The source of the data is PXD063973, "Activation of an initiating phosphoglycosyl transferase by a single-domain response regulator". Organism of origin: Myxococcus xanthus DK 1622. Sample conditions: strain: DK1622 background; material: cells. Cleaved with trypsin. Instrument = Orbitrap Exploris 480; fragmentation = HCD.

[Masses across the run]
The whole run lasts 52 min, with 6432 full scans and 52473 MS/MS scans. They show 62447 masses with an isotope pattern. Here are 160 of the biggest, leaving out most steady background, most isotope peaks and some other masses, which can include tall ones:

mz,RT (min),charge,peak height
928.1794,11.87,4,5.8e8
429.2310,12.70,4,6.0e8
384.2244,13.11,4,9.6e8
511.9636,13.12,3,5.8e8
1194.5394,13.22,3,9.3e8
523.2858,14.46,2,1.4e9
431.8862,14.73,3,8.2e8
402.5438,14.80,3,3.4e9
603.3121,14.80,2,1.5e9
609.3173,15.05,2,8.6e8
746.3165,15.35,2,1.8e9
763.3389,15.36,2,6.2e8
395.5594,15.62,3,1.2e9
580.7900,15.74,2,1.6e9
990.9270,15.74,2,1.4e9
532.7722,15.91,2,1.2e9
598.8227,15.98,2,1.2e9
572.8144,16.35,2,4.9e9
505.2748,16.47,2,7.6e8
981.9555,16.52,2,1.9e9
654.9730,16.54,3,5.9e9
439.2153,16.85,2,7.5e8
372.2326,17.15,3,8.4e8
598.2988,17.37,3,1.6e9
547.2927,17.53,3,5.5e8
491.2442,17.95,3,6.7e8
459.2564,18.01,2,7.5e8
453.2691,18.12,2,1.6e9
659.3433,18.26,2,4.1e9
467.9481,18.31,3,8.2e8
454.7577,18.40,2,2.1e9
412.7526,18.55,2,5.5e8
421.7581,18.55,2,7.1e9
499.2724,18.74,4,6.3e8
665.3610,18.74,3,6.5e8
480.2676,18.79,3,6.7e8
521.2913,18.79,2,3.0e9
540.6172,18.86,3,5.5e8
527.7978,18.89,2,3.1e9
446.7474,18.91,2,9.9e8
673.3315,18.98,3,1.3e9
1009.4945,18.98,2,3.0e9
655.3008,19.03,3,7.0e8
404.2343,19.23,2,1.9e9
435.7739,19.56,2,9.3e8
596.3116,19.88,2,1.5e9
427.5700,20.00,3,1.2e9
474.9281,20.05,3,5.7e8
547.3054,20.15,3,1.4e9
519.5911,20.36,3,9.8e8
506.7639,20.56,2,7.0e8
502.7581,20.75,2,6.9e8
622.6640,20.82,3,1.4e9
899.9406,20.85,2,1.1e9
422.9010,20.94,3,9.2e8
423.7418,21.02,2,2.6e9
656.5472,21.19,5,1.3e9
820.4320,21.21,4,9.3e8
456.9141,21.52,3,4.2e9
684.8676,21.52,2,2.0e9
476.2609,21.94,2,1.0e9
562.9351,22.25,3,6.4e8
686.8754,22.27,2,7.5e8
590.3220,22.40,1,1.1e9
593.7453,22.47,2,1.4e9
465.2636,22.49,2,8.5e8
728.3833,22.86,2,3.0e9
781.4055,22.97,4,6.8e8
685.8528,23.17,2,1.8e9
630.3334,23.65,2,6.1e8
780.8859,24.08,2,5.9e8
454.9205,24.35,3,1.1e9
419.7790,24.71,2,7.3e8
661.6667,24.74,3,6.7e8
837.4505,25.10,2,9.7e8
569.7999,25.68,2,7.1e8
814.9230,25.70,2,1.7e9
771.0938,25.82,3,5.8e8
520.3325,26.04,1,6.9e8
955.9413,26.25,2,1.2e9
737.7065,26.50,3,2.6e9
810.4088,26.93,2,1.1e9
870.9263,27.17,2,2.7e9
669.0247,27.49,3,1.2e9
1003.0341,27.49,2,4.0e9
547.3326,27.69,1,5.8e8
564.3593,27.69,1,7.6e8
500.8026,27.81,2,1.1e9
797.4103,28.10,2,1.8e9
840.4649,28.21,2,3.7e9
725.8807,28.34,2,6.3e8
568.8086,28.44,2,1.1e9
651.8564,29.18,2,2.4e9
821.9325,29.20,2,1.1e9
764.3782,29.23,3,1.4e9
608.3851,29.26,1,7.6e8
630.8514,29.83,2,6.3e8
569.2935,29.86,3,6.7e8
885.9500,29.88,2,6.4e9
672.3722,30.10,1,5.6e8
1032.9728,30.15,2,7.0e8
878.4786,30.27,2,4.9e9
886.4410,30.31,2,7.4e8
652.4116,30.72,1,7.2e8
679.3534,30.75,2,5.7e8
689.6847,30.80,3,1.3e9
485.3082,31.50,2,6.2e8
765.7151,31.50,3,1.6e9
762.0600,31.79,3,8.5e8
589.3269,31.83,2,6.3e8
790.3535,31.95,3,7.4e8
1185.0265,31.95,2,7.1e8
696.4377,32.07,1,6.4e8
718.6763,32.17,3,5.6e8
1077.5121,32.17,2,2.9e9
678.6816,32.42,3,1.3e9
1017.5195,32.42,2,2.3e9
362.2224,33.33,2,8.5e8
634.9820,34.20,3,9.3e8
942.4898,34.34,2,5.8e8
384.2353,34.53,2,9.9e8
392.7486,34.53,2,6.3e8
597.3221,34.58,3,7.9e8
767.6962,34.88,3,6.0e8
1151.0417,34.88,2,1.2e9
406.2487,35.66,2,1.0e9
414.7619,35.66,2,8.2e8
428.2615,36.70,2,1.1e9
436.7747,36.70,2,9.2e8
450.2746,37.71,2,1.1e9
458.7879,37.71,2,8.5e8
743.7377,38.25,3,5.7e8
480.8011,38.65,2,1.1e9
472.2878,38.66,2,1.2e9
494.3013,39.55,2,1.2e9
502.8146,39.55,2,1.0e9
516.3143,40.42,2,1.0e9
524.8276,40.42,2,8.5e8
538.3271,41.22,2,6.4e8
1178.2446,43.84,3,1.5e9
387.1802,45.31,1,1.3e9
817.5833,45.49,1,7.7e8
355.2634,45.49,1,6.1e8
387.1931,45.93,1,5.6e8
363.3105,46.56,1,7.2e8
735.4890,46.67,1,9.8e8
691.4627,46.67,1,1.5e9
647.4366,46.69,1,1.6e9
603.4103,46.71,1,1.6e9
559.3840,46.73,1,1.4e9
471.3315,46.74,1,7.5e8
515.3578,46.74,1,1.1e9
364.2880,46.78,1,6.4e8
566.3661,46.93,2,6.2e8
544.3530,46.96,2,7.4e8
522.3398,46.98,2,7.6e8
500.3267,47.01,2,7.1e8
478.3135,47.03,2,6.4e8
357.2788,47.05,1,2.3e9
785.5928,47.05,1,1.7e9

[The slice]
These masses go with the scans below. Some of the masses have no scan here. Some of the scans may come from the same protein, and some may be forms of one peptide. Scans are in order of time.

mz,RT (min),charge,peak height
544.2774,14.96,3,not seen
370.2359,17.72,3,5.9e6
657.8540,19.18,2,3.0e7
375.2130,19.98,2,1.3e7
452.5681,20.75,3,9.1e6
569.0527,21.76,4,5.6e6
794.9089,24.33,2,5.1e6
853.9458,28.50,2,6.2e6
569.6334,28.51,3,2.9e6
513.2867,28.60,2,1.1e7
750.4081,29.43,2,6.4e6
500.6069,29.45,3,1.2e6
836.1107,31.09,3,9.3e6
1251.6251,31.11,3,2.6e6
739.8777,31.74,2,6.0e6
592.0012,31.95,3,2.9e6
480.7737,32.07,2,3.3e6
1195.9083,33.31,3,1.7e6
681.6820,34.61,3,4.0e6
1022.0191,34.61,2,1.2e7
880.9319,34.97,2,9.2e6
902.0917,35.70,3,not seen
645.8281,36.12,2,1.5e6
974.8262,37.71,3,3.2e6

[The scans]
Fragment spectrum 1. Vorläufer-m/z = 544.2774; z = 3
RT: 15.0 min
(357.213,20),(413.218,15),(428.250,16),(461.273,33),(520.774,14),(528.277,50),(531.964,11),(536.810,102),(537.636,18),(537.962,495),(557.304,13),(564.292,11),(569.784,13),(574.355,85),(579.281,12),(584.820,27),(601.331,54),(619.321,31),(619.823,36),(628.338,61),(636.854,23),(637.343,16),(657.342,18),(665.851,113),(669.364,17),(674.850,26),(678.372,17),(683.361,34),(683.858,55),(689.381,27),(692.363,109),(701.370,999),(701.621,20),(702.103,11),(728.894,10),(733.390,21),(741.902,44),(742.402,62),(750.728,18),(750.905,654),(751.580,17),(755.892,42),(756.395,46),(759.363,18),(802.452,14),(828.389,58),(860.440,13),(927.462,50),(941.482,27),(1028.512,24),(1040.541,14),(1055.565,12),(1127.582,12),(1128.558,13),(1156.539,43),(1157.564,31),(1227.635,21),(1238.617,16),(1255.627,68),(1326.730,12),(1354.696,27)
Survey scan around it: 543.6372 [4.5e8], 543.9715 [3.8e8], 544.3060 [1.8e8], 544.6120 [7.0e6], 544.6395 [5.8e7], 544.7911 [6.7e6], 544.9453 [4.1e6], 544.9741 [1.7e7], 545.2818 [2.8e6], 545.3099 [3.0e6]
Proposed sequence: none found

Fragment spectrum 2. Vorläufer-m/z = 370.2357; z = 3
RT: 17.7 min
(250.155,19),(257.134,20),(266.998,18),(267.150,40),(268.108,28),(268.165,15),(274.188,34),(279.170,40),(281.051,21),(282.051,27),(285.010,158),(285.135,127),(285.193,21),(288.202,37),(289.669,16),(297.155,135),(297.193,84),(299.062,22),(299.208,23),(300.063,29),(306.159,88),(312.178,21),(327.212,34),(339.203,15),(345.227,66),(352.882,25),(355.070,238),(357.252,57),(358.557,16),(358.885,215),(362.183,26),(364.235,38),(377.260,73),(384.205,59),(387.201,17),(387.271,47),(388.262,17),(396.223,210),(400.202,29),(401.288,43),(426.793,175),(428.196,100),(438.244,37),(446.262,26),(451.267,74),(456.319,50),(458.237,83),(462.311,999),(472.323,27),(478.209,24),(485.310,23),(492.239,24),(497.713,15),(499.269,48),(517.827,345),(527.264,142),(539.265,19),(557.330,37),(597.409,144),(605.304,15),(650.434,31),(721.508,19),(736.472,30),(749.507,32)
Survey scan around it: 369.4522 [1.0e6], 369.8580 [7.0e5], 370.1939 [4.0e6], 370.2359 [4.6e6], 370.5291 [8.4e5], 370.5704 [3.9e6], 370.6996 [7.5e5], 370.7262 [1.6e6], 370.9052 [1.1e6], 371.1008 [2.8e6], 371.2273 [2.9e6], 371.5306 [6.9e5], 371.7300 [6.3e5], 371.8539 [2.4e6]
Proposed sequence: GQAVRPLLVR, 0.99
Fragment annotation: 274.188: y(2); 299.208: y(5)²⁺; 327.212: internal AVR; 364.235: precursor-H2O³⁺; 377.260: y(6)²⁺; 387.271: y(3); 426.793: y(7)²⁺; 462.311: y(8)²⁺; 517.827: y(9)-NH3²⁺; 597.409: y(5)

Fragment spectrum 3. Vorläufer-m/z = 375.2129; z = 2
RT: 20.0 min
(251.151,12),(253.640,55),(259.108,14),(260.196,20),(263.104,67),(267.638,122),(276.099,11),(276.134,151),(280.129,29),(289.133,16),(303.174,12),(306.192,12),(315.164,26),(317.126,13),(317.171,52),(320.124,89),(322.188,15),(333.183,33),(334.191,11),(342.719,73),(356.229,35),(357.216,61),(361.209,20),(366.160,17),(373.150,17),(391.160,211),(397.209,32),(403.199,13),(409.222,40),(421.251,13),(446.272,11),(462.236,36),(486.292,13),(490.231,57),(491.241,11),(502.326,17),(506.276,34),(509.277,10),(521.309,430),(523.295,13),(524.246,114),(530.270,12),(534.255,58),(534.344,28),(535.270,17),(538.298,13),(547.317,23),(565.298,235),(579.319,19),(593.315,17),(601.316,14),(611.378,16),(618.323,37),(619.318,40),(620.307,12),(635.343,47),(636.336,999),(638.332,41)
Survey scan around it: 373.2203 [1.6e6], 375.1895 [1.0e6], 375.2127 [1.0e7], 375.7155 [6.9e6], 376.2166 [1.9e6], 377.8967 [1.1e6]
Proposed sequence: LAGFDVK, 0.75
Fragment annotation: 276.134: internal AGF; 320.124: internal GFD; 361.209: y(3); 391.160: internal AGFD; 491.241: y(4)-NH3; 565.298: y(5); 618.323: y(6)-H2O; 619.318: y(6)-NH3; 636.336: y(6)

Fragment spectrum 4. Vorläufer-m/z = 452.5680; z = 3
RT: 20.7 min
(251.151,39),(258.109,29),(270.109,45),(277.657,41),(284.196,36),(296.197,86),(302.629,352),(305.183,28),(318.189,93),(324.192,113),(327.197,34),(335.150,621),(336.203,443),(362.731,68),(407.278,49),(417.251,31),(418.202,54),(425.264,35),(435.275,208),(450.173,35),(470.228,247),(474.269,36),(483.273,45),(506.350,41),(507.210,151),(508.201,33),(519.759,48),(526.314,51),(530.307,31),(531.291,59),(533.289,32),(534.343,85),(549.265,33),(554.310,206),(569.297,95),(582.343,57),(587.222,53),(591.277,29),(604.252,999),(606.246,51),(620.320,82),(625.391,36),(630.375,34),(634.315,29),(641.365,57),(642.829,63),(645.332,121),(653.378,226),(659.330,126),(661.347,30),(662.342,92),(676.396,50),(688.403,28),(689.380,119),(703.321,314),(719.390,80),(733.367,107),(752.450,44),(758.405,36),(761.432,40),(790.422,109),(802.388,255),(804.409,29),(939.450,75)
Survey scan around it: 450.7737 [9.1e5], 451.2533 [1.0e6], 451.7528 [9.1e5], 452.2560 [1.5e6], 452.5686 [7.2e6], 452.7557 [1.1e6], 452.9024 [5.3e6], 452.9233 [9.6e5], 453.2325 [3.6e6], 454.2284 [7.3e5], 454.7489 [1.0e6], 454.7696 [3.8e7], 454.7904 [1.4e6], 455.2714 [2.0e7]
Proposed sequence: AFVVHVVPGDC(+57.02)R, 0.99
Fragment annotation: 270.109: internal PGD; 277.657: b(5)²⁺; 296.197: internal VVP; 302.629: y(5)²⁺; 318.189: b(6)-H2O²⁺; 327.197: b(6)²⁺; 335.150: y(2); 336.203: internal VVH; 417.251: b(4); 435.275: internal VVHV; 450.173: y(3); 470.228: y(8)²⁺; 483.273: internal FVVH; 519.759: y(9)²⁺; 526.314: a(5); 554.310: b(5); 569.297: y(10)²⁺; 587.222: y(5)-NH3; 604.252: y(5); 634.315: y(11)-NH3²⁺; 642.829: y(11)²⁺; 653.378: b(6); 703.321: y(6); 752.450: b(7); 802.388: y(7); 939.450: y(8)

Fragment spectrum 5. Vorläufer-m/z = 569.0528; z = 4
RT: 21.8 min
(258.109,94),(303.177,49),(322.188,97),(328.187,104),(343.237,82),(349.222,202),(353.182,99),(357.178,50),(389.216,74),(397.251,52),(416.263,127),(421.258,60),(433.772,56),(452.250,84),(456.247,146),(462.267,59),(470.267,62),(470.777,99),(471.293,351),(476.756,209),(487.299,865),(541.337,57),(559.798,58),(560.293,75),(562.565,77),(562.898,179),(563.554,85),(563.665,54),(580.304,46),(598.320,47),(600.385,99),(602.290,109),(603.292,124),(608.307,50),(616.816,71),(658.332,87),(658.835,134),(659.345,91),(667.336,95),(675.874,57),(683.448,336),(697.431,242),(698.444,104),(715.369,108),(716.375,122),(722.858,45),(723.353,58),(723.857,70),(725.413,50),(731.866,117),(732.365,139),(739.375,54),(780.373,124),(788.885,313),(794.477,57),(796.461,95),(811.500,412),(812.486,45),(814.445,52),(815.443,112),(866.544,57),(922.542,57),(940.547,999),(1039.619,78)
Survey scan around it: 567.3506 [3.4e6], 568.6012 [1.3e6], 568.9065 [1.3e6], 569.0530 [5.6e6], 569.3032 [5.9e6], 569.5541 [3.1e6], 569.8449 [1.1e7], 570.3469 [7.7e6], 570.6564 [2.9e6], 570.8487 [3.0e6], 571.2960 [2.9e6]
Proposed sequence: FREETKVDLNTENPIALQR, 0.50; alternatively FREETKVDLNTENPIAIQR, 0.50
These differ only by I and L, which have the same mass.
Fragment annotation for the first candidate: 303.177: y(2); 349.222: y(6)²⁺; 416.263: y(3); 470.267: y(4)-NH3; 487.299: y(4); 559.798: b(9)²⁺; 600.385: y(5); 608.307: b(10)-NH3²⁺; 616.816: b(10)²⁺; 658.332: b(11)-H2O²⁺; 658.835: b(11)-NH3²⁺; 667.336: b(11)²⁺; 697.431: y(6); 722.858: b(12)-H2O²⁺; 723.353: b(12)-NH3²⁺; 723.857: b(12)-NH3²⁺ iso1; 731.866: b(12)²⁺; 732.365: b(12)²⁺ iso1; 780.373: b(13)-NH3²⁺; 788.885: b(13)²⁺
Further peaks fit a co-eluting peptide: VVEQIVGAVPK, 2+, precursor 569.85. Ions: 328.187: b(3); 343.237: y(3); 456.247: b(4); 471.293: y(5); 683.448: y(7); 796.461: b(8); 811.500: y(8); 940.547: y(9); 1039.619: y(10)

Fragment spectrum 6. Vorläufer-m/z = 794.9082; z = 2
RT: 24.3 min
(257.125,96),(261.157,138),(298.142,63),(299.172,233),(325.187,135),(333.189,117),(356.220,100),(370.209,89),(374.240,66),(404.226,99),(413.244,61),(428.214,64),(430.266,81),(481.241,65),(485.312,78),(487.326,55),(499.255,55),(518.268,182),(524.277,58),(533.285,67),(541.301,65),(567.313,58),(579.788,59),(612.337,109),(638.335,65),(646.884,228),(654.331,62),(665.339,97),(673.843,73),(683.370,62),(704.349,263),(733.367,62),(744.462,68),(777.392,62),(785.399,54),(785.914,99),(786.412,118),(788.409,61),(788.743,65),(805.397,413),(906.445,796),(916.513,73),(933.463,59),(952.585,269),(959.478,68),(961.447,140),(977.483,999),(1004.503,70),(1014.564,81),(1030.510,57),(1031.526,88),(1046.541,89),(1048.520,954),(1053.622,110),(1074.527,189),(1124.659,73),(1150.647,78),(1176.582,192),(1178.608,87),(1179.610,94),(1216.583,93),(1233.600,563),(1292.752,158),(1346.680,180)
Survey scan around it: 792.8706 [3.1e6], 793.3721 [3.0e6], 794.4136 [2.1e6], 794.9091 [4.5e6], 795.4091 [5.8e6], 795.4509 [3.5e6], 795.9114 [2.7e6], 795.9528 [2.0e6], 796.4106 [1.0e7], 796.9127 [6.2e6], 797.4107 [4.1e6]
Proposed sequence: LELGQAATTWNASAR, 0.99
Fragment annotation: 257.125: internal GQA; 299.172: internal LGQ; 333.189: y(3); 356.220: b(3); 370.209: internal LGQA; 404.226: y(4); 413.244: b(4); 428.214: internal ELGQ; 518.268: y(5); 524.277: b(5)-NH3; 541.301: b(5); 579.788: y(11)-H2O²⁺; 612.337: b(6); 665.339: y(13)-NH3²⁺; 673.843: y(13)²⁺; 683.370: b(7); 704.349: y(6); 805.397: y(7); 906.445: y(8); 959.478: y(9)-H2O; 977.483: y(9); 1030.510: y(10)-H2O; 1048.520: y(10); 1176.582: y(11); 1216.583: y(12)-NH3; 1233.600: y(12); 1346.680: y(13)
Further peaks fit a co-eluting peptide: EVGRPDGSYIKFDGNSAVLINK, 3+, precursor 793.75. Ions: 261.157: y(2); 374.240: y(3); 487.326: y(4); 744.462: y(7); 1074.527: b(10)

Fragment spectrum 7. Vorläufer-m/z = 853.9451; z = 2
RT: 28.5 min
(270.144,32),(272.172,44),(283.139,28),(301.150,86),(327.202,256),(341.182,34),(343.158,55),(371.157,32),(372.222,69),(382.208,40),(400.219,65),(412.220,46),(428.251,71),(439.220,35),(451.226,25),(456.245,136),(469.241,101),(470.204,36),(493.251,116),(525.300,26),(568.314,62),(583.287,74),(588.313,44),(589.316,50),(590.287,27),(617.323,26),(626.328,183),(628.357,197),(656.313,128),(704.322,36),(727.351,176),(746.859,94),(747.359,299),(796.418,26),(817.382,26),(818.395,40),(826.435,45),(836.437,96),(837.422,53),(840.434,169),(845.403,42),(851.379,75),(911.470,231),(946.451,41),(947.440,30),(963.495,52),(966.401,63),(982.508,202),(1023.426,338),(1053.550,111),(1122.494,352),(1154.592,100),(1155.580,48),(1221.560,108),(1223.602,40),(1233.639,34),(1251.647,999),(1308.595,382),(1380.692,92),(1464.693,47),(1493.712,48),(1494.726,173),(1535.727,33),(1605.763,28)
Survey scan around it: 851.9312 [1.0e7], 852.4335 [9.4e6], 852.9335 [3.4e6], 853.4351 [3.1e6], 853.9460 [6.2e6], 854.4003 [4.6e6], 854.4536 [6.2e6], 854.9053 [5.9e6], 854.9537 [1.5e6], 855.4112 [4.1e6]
Proposed sequence: IVNEPTAAALAYGFNR, 0.99
Fragment annotation: 270.144: internal PTA; 327.202: b(3); 341.182: internal PTAA; 343.158: internal VNE; 412.220: internal PTAAA; 428.251: a(4); 439.220: b(4)-NH3; 456.245: b(4); 493.251: y(4); 525.300: internal PTAAAL; 617.323: y(12)-H2O²⁺; 626.328: y(12)²⁺; 656.313: y(5); 727.351: y(6); 796.418: b(8); 840.434: y(7); 911.470: y(8); 982.508: y(9); 1053.550: y(10); 1154.592: y(11); 1233.639: y(12)-H2O; 1251.647: y(12); 1380.692: y(13); 1494.726: y(14)

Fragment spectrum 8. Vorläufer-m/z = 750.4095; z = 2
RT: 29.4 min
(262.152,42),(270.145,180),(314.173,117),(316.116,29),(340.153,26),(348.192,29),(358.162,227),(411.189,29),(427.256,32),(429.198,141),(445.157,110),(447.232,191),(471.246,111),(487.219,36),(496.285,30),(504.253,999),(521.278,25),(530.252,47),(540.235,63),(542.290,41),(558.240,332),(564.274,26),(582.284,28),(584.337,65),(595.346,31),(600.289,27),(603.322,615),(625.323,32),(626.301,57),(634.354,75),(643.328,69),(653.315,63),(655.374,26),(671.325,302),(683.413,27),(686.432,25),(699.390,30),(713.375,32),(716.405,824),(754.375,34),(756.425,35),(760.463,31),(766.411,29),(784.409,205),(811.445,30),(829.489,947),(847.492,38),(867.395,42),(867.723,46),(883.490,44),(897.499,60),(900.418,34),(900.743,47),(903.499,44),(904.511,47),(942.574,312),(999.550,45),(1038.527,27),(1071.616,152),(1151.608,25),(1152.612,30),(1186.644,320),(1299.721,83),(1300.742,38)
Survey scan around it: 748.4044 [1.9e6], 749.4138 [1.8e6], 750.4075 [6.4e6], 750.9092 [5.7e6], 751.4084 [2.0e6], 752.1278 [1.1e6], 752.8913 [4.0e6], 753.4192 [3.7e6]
Proposed sequence: AEIDEIILVGGQSR, 0.99
Fragment annotation: 262.152: y(2); 314.173: b(3); 340.153: internal EID-H2O; 358.162: internal EID; 411.189: b(4)-H2O; 429.198: b(4); 447.232: y(4); 471.246: internal IDEI; 504.253: y(5); 540.235: b(5)-H2O; 558.240: b(5); 603.322: y(6); 643.328: a(6); 653.315: b(6)-H2O; 671.325: b(6); 716.405: y(7); 784.409: b(7); 829.489: y(8); 897.499: b(8); 942.574: y(9); 1071.616: y(10); 1186.644: y(11); 1299.721: y(12)

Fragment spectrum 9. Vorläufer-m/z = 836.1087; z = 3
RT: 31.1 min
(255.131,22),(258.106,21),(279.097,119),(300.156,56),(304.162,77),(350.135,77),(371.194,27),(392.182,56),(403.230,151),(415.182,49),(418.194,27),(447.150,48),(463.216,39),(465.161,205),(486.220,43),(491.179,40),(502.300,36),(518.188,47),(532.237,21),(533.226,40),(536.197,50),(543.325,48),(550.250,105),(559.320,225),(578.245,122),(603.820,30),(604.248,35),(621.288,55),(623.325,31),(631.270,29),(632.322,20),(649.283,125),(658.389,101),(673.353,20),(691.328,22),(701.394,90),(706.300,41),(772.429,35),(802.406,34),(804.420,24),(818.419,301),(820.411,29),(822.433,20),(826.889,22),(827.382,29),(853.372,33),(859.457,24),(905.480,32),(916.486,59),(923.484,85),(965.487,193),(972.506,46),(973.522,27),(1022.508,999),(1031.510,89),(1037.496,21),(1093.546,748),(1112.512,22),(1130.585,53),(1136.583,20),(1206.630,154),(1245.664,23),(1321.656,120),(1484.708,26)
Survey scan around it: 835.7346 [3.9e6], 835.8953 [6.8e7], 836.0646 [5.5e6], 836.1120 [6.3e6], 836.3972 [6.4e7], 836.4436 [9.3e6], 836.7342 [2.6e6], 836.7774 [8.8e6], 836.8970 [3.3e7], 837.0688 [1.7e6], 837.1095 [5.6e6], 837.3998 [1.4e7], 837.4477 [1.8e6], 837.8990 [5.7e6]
Proposed sequence: EHVELTLTPVGSLVDGSAGTPVTAR, 0.90
Fragment annotation: 543.325: y(5); 623.325: b(12)-H2O²⁺; 701.394: y(7); 772.429: y(8); 804.420: b(7)-H2O; 822.433: b(7); 859.457: y(9); 905.480: b(8)-H2O; 916.486: y(10); 923.484: b(8); 1031.510: y(11); 1130.585: y(12)
Further peaks fit a co-eluting peptide: GEYDLAGFC(+57.02)VGVVER, 2+, precursor 835.90. Ions: 304.162: y(2); 350.135: b(3); 403.230: y(3); 465.161: b(4); 502.300: y(4); 559.320: y(5); 578.245: b(5); 649.283: b(6); 658.389: y(6); 706.300: b(7); 818.419: y(7); 853.372: b(8); 965.487: y(8); 1022.508: y(9); 1093.546: y(10); 1206.630: y(11); 1321.656: y(12)

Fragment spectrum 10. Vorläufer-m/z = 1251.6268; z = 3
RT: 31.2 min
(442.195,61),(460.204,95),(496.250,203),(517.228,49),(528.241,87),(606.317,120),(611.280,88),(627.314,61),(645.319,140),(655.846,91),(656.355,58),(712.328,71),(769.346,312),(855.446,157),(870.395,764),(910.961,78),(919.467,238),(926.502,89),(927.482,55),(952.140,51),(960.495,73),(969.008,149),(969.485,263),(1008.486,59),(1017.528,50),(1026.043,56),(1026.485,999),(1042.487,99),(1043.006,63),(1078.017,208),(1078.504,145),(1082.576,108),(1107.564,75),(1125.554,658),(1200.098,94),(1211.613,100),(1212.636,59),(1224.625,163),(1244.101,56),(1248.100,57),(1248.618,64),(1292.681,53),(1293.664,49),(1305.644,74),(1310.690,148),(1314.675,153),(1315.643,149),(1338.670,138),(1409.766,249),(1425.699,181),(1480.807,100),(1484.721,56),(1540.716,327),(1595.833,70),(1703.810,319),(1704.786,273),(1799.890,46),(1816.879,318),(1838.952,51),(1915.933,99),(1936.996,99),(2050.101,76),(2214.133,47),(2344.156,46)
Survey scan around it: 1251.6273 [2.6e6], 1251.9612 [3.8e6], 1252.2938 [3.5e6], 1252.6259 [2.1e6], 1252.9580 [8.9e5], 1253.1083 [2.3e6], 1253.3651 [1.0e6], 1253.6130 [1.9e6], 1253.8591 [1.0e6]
Proposed sequence: ATDTAGKPLAGVEVVADNQVLYDSNVVGVTGTDGTYR, 0.99
Fragment annotation: 442.195: b(5)-H2O; 460.204: b(5); 496.250: y(4); 517.228: b(6); 606.317: b(13)²⁺; 611.280: y(5); 627.314: b(7)-H2O; 645.319: b(7); 655.846: b(14)²⁺; 712.328: y(6); 769.346: y(7); 855.446: b(9); 870.395: y(8); 910.961: b(19)-NH3²⁺; 919.467: b(19)²⁺; 926.502: b(10); 960.495: b(20)-NH3²⁺; 969.008: b(20)²⁺; 1008.486: y(10)-H2O; 1026.485: y(10); 1082.576: b(12); 1107.564: y(11)-H2O; 1125.554: y(11); 1211.613: b(13); 1224.625: y(12); 1292.681: b(14)-H2O; 1293.664: b(14)-NH3; 1305.644: b(26)-H2O²⁺; 1310.690: b(14); 1314.675: b(26)²⁺; 1338.670: y(13); 1409.766: b(15); 1425.699: y(14); 1480.807: b(16); 1540.716: y(15); 1595.833: b(17); 1703.810: y(16); 1816.879: y(17); 1915.933: y(18); 1936.996: b(20); 2050.101: b(21)

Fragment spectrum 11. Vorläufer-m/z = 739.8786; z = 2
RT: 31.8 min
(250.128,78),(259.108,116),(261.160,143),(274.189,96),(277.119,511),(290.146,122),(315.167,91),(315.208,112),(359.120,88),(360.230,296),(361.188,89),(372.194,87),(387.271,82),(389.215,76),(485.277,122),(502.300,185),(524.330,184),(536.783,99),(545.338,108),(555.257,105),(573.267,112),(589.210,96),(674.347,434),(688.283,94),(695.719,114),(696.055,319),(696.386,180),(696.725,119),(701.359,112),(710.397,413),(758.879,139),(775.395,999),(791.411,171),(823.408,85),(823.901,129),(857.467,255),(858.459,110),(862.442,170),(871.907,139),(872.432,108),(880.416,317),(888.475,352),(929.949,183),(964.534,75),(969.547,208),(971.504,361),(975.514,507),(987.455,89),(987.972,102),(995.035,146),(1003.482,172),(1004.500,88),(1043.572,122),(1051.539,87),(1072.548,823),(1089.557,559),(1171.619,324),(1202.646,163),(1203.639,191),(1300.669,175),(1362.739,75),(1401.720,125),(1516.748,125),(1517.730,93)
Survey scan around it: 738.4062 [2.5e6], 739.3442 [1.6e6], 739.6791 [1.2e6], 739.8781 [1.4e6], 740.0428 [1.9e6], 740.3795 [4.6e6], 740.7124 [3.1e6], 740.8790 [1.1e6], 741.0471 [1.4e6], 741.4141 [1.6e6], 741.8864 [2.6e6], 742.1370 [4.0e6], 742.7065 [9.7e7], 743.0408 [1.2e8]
Proposed sequence: EFLNSLTGDLVDR, 0.99
Fragment annotation: 259.108: b(2)-H2O; 261.160: internal FL; 277.119: b(2); 290.146: y(2); 315.167: internal LNS; 372.194: b(3)-H2O; 389.215: y(3); 485.277: y(4)-NH3; 502.300: y(4); 573.267: b(5)-H2O; 674.347: y(6); 775.395: y(7); 862.442: b(8); 888.475: y(8); 975.514: y(9); 1089.557: y(10); 1202.646: y(11); 1203.639: y(11) iso1
Further peaks fit a co-eluting peptide: VLFVNEDTEVTNFGEHLVR, 3+, precursor 740.04. Ions: 274.189: y(2); 360.230: b(3); 387.271: y(3); 524.330: y(4); 710.397: y(6); 857.467: y(7); 971.504: y(8); 1072.548: y(9); 1171.619: y(10); 1300.669: y(11); 1401.720: y(12); 1516.748: y(13)

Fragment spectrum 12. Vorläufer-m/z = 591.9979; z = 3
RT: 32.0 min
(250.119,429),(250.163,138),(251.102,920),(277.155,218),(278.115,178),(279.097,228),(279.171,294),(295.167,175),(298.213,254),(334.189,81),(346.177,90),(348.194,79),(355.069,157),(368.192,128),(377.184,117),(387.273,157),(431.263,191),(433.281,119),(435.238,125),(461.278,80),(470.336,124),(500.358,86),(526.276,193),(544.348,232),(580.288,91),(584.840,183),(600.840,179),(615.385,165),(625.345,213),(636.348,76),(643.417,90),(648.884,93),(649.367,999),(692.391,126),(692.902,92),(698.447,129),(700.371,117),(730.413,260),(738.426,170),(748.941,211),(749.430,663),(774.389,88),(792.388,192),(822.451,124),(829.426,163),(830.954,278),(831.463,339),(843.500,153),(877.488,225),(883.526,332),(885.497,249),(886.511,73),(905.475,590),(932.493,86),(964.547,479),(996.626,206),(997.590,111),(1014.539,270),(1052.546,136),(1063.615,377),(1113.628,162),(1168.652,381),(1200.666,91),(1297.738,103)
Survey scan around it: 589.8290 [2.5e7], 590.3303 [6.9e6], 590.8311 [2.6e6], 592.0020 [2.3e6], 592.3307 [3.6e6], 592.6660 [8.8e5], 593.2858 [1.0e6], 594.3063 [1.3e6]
Proposed sequence: LYSLPHVSSFVLGQVK, 0.90
Fragment annotation: 277.155: b(2); 334.189: internal PHV; 346.177: b(3)-H2O; 431.263: y(4); 435.238: internal SLPH; 544.348: y(5); 600.840: y(11)²⁺; 643.417: y(6); 649.367: y(12)²⁺; 749.430: y(14)²⁺; 822.451: y(15)-NH3²⁺; 830.954: y(15)²⁺; 831.463: y(15)²⁺ iso1; 964.547: y(9); 1063.615: y(10); 1200.666: y(11); 1297.738: y(12)

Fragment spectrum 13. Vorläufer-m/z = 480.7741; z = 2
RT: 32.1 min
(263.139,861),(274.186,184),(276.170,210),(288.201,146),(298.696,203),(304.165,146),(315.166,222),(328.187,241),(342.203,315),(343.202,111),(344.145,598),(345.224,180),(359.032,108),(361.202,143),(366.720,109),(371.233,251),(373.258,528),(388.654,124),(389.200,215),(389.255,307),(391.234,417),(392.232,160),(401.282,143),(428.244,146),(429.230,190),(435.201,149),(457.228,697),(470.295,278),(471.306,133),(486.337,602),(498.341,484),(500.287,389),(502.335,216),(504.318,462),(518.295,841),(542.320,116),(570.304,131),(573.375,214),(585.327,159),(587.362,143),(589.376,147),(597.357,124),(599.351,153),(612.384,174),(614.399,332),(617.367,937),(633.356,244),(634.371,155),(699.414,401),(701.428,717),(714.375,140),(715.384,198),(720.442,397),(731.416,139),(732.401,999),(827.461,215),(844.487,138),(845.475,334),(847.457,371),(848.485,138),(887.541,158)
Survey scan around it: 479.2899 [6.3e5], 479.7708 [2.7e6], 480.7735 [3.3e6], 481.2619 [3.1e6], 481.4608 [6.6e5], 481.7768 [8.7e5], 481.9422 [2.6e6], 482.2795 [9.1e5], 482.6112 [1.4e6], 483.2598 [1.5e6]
Proposed sequence: LDVELKFP, 0.99
Fragment annotation: 263.139: y(2); 328.187: b(3); 342.203: internal VEL; 344.145: internal DVE; 366.720: y(6)²⁺; 389.255: internal LKF; 391.234: y(3); 429.230: a(4); 457.228: b(4); 470.295: internal VELK; 504.318: y(4); 518.295: internal ELKF; 633.356: y(5); 827.461: b(7)-H2O; 845.475: b(7); 847.457: y(7)

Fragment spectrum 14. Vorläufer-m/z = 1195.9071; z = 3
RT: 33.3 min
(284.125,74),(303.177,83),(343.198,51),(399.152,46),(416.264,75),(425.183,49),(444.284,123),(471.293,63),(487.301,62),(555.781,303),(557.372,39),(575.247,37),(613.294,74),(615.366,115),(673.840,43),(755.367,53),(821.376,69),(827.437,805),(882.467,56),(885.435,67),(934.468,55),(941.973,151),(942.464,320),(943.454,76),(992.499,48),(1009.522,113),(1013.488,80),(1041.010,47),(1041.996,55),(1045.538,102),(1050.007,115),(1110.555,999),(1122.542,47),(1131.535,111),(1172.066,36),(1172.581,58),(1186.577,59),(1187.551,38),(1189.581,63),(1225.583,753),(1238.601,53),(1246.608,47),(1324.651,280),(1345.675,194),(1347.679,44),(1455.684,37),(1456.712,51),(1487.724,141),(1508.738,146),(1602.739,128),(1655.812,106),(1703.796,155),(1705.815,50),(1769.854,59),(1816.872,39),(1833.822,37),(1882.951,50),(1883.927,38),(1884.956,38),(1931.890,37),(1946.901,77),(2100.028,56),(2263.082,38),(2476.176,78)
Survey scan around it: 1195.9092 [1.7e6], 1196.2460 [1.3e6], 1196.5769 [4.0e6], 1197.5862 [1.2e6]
Proposed sequence: LTGAKPEGGAYGSGVYFNLTDYVDPADPDQALQR, 0.99
Fragment annotation: 284.125: internal PEG; 303.177: y(2); 343.198: b(4); 399.152: internal DPAD; 416.264: y(3); 425.183: internal YFN; 471.293: b(5); 487.301: y(4); 555.781: y(10)²⁺; 575.247: internal PEGGAY; 613.294: y(11)²⁺; 615.366: y(5); 827.437: y(7); 882.467: b(10); 885.435: b(18)²⁺; 941.973: b(19)²⁺; 942.464: y(8); 992.499: b(20)²⁺; 1041.010: b(21)-H2O²⁺; 1045.538: b(11); 1050.007: b(21)²⁺; 1110.555: y(10); 1122.542: b(22)-H2O²⁺; 1131.535: b(22)²⁺; 1172.066: b(23)-H2O²⁺; 1189.581: b(13); 1225.583: y(11); 1238.601: b(24)²⁺; 1246.608: b(14); 1324.651: y(12); 1345.675: b(15); 1487.724: y(13); 1508.738: b(16); 1602.739: y(14); 1655.812: b(17); 1703.796: y(15); 1769.854: b(18); 1816.872: y(16); 1882.951: b(19); 2476.176: b(24)

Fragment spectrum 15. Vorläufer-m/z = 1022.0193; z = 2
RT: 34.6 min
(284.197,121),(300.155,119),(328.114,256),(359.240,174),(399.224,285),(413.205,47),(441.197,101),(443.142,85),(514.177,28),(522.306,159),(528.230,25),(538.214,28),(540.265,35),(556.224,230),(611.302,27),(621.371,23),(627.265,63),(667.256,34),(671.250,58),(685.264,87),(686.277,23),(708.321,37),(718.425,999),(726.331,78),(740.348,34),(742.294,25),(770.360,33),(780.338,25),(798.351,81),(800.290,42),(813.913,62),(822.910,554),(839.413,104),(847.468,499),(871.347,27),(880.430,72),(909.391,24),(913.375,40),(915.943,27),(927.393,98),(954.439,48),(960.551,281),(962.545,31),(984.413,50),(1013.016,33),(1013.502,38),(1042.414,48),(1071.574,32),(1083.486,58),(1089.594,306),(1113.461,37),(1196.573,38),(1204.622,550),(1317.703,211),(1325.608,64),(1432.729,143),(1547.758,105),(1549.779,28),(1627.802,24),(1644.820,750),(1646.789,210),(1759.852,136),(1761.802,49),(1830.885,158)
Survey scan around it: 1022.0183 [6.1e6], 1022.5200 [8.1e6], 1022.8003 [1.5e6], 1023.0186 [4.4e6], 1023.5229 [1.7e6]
Proposed sequence: VLADPDDLDELEPVYLAR, 0.99
Fragment annotation: 284.197: b(3); 300.155: internal LAD; 328.114: internal DPD; 359.240: y(3); 399.224: b(4); 441.197: internal PDDL; 443.142: internal DPDD; 522.306: y(4); 556.224: internal PDDLD; 611.302: b(6); 621.371: y(5); 685.264: internal PDDLDE; 708.321: b(7)-H2O; 718.425: y(6); 726.331: b(7); 822.910: y(14)²⁺; 839.413: b(8); 847.468: y(7); 880.430: y(15)²⁺; 915.943: y(16)²⁺; 954.439: b(9); 960.551: y(8); 1013.016: precursor-H2O²⁺; 1013.502: precursor-NH3²⁺; 1071.574: y(9)-H2O; 1083.486: b(10); 1089.594: y(9); 1196.573: b(11); 1204.622: y(10); 1317.703: y(11); 1325.608: b(12); 1432.729: y(12); 1547.758: y(13); 1644.820: y(14); 1759.852: y(15); 1830.885: y(16)

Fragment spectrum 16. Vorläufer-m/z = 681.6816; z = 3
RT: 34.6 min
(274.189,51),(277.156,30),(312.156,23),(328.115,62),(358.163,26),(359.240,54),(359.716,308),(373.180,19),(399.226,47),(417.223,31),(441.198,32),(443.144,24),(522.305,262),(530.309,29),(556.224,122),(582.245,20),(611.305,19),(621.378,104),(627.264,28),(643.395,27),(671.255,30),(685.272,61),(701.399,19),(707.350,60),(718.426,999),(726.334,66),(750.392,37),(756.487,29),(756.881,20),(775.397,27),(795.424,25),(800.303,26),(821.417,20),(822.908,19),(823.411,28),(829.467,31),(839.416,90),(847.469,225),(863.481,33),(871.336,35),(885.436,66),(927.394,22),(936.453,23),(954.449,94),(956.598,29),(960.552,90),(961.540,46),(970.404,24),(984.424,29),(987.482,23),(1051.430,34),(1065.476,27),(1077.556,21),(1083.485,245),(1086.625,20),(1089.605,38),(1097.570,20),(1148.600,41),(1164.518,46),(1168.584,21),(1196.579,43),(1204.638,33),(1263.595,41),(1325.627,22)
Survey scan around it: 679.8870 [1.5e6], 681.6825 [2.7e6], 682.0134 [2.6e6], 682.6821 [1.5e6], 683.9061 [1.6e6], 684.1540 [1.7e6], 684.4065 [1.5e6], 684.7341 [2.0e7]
Same neutral mass as scan 15, at another charge and at about the same time. Shared peaks include scan 15's y(4), y(5), y(6), y(7), y(8), y(9), y(10) and y(14)²⁺.
Proposed sequence: VLADPDDLDELEPVYLAR, 0.99
Fragment annotation: 277.156: internal YL; 328.115: internal DPD; 358.163: internal LDE; 359.240: y(3); 359.716: y(6)²⁺; 399.226: b(4); 441.198: internal PDDL; 443.144: internal DPDD; 522.305: y(4); 556.224: internal PDDLD; 611.305: b(6); 621.378: y(5); 685.272: internal PDDLDE; 701.399: y(6)-NH3; 718.426: y(6); 726.334: b(7); 821.417: b(8)-H2O; 822.908: y(14)²⁺; 823.411: y(14)²⁺ iso1; 829.467: y(7)-H2O; 839.416: b(8); 847.469: y(7); 954.449: b(9); 960.552: y(8); 1065.476: b(10)-H2O; 1083.485: b(10); 1089.605: y(9); 1168.584: a(11); 1196.579: b(11); 1204.638: y(10); 1325.627: b(12)

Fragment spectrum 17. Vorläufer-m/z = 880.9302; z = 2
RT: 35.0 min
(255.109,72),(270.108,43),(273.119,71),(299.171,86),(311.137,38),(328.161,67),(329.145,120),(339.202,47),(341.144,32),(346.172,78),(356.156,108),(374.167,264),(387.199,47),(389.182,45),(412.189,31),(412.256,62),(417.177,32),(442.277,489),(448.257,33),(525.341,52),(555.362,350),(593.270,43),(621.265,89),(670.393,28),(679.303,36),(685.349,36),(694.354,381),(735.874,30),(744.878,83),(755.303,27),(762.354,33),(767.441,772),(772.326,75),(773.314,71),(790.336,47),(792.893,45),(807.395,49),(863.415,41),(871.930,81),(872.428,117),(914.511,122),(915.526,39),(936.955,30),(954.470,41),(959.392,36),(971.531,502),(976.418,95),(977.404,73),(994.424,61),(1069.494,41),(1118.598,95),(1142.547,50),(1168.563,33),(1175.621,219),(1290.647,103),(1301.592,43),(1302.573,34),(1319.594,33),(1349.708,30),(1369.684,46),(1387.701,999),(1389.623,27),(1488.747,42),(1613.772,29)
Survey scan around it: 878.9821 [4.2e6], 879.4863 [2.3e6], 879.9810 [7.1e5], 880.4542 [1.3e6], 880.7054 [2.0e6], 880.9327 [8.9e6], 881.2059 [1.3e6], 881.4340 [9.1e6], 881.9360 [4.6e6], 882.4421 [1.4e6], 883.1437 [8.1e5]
Proposed sequence: GTNTPDGFGFPDLPLGR, 0.99
Fragment annotation: 255.109: b(3)-H2O; 270.108: internal PDG; 273.119: b(3); 346.172: a(4); 356.156: b(4)-H2O; 374.167: b(4); 417.177: internal PDGF; 442.277: y(4); 555.362: y(5); 621.265: internal PDGFGF; 670.393: y(6); 685.349: y(13)-H2O²⁺; 694.354: y(13)²⁺; 735.874: y(14)-H2O²⁺; 744.878: y(14)²⁺; 767.441: y(7); 772.326: b(8)-H2O; 773.314: b(8)-NH3; 790.336: b(8); 792.893: y(15)-H2O²⁺; 871.930: precursor-H2O²⁺; 872.428: precursor-NH3²⁺; 914.511: y(8); 971.531: y(9); 976.418: b(10)-H2O; 977.404: b(10)-NH3; 994.424: b(10); 1118.598: y(10); 1175.621: y(11); 1290.647: y(12); 1302.573: b(13)-NH3; 1319.594: b(13); 1369.684: y(13)-H2O; 1387.701: y(13); 1488.747: y(14)
Further peaks fit a co-eluting peptide: VAQLLPLQTLGTPDQASTAGSTSLVDFKYEPDR, 4+, precursor 880.46. Ions: 299.171: b(3); 387.199: y(3); 412.256: b(4); 525.341: b(5); 679.303: y(5); 807.395: y(6); 954.470: y(7); 1069.494: y(8); 1168.563: y(9); 1613.772: y(14)

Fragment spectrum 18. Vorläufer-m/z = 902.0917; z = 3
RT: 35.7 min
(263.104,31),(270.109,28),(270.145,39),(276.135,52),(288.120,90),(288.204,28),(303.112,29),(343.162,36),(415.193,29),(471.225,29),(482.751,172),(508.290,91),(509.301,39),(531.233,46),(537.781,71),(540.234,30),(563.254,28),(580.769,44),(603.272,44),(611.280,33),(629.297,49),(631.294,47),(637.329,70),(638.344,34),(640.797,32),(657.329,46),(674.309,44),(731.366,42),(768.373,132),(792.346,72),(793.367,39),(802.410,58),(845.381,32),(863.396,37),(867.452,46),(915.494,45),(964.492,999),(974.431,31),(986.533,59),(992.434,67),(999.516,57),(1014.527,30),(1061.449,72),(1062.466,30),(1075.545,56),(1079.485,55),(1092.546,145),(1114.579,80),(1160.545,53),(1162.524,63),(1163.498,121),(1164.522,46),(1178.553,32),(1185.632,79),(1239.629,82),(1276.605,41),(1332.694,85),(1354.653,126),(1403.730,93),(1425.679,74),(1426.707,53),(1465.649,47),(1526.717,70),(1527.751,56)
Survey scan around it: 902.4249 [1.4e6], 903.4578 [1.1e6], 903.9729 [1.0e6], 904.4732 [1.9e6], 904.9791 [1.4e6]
Proposed sequence: VQDQGTYAESVTADFQPVMEGLYR, 0.99
Fragment annotation: 263.104: internal DF; 270.109: internal AES-H2O; 276.135: internal FQ; 288.120: internal AES; 343.162: b(3); 471.225: b(4); 482.751: y(8)²⁺; 508.290: y(4); 537.781: y(9)-H2O²⁺; 611.280: b(6)-H2O; 629.297: b(6); 637.329: y(5); 768.373: y(6); 792.346: b(7); 845.381: b(8)-H2O; 863.396: b(8); 867.452: y(7); 964.492: y(8); 974.431: b(9)-H2O; 992.434: b(9); 1061.449: b(10)-H2O; 1075.545: y(9)-NH3; 1079.485: b(10); 1092.546: y(9); 1160.545: b(11)-H2O; 1178.553: b(11); 1239.629: y(10); 1354.653: y(11); 1425.679: y(12); 1465.649: b(14); 1526.717: y(13)

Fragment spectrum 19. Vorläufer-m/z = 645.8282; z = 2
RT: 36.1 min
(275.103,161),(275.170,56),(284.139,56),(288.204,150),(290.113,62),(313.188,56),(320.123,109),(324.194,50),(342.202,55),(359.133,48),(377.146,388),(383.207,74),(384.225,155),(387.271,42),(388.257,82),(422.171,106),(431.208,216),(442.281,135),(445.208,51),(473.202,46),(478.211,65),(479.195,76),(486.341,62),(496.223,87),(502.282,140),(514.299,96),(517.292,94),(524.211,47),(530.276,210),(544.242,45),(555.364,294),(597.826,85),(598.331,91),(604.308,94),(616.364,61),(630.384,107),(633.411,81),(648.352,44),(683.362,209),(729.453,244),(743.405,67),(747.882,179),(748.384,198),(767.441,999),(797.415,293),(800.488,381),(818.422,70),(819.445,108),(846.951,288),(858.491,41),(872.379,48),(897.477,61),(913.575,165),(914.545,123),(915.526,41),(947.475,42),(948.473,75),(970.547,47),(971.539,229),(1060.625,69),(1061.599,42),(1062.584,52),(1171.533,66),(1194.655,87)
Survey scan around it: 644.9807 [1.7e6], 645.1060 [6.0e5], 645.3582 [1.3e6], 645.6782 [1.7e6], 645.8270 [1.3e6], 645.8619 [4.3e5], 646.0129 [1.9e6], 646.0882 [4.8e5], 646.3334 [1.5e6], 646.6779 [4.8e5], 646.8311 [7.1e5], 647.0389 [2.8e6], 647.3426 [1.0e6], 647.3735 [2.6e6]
Against scan 17, the neutral mass is about 470.20 Da lighter. Shared peaks include scan 17's y(4), y(5), y(7) and y(9). Moved by the same mass: that scan's b(10) to 524.211 (b(5) here).
Proposed sequence: DGFGFPDLPLGR, 0.75
Fragment annotation: 320.123: b(3); 359.133: b(4)-H2O; 377.146: b(4); 384.225: y(7)²⁺; 442.281: y(4); 496.223: a(5); 524.211: b(5); 555.364: y(5); 767.441: y(7); 897.477: y(8)-NH3; 971.539: y(9)

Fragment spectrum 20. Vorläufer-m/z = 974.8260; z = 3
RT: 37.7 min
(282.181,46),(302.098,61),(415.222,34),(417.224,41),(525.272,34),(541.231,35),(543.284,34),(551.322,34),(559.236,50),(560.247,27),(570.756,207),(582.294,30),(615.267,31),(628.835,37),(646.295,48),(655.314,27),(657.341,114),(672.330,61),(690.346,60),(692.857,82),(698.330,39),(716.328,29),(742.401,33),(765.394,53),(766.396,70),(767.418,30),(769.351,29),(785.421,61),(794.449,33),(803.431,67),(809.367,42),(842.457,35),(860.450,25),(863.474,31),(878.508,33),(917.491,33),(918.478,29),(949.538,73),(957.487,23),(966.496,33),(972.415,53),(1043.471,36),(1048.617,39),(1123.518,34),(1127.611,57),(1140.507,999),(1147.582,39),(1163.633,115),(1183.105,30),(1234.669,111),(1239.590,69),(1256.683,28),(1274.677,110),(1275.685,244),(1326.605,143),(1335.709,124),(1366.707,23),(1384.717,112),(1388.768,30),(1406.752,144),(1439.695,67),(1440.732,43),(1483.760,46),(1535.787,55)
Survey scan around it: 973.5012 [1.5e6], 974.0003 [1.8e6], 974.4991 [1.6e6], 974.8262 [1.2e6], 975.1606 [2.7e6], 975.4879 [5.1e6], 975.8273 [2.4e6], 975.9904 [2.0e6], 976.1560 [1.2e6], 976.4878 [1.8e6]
Proposed sequence: TIAEQFLGGPIEGAVISVPAYYNDNQR, 0.99
Fragment annotation: 415.222: b(4); 417.224: y(3); 525.272: b(5)-H2O; 543.284: b(5); 570.756: y(9)²⁺; 646.295: y(5); 672.330: b(6)-H2O; 690.346: b(6); 785.421: b(7)-H2O; 803.431: b(7); 809.367: y(6); 842.457: b(8)-H2O; 860.450: b(8); 972.415: y(7); 1043.471: y(8); 1127.611: b(11); 1140.507: y(9); 1239.590: y(10); 1326.605: y(11); 1366.707: b(14)-H2O; 1384.717: b(14); 1439.695: y(12); 1483.760: b(15)
Further peaks fit a co-eluting peptide: GEDLEATADVAEVVSFAVK, 2+, precursor 975.49. Ions: 302.098: b(3); 551.322: y(5); 615.267: b(6); 949.538: y(9); 1163.633: y(11); 1234.669: y(12); 1406.752: y(14)

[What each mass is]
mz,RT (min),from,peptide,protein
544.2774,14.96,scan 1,unknown,-
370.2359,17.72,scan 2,GQAVRPLLVR,Uncharacterized protein (Q1D9J1)
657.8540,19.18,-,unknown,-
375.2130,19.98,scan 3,LAGFDVK (uncertain),"stkORF673, if the peptide is right"
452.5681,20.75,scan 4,AFVVHVVPGDC(+57.02)R,stkORF673
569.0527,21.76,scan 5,FREETKVDLNTENPIALQR (I or L uncertain),stkORF673
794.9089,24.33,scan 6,LELGQAATTWNASAR,Uncharacterized protein (Q1D9J1)
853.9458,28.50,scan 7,IVNEPTAAALAYGFNR,stkORF673
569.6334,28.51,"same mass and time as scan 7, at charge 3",IVNEPTAAALAYGFNR,stkORF673
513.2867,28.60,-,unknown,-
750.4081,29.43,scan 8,AEIDEIILVGGQSR,stkORF673
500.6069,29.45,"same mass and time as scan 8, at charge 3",AEIDEIILVGGQSR,stkORF673
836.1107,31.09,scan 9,EHVELTLTPVGSLVDGSAGTPVTAR,Uncharacterized protein (Q1D9J1)
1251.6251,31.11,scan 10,ATDTAGKPLAGVEVVADNQVLYDSNVVGVTGTDGTYR,Uncharacterized protein (Q1D9J1)
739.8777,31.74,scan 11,EFLNSLTGDLVDR,stkORF673
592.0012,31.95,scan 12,LYSLPHVSSFVLGQVK,stkORF673
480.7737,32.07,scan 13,LDVELKFP,Uncharacterized protein (Q1D9J1)
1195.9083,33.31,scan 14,LTGAKPEGGAYGSGVYFNLTDYVDPADPDQALQR,Uncharacterized protein (Q1D9J1)
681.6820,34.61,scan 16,VLADPDDLDELEPVYLAR,stkORF673
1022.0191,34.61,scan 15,VLADPDDLDELEPVYLAR,stkORF673
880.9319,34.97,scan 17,GTNTPDGFGFPDLPLGR,Uncharacterized protein (Q1D9J1)
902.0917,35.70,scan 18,VQDQGTYAESVTADFQPVMEGLYR,Uncharacterized protein (Q1D9J1)
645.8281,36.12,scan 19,DGFGFPDLPLGR (uncertain),"Uncharacterized protein (Q1D9J1), if the peptide is right"
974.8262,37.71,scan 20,TIAEQFLGGPIEGAVISVPAYYNDNQR,stkORF673

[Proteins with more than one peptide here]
- Scans 2, 6, 9, 10, 13, 14, 17 and 18: 8 peptides of Uncharacterized protein (MXAN_2462, Q1D9J1). These scans cover residues 79-130, 166-241 and 252-293 of its 293 residues. Scan 19 may belong here too.
- Scans 4, 5, 7, 8, 11, 12, 15, 16 and 20: 8 peptides of Uncharacterized protein stkORF673 (stkORF673, P96552). These scans cover residues 100-142, 159-174, 230-248, 290-302, 319-332, 580-591 and 597-614 of its 673 residues. Scan 3 may belong here too.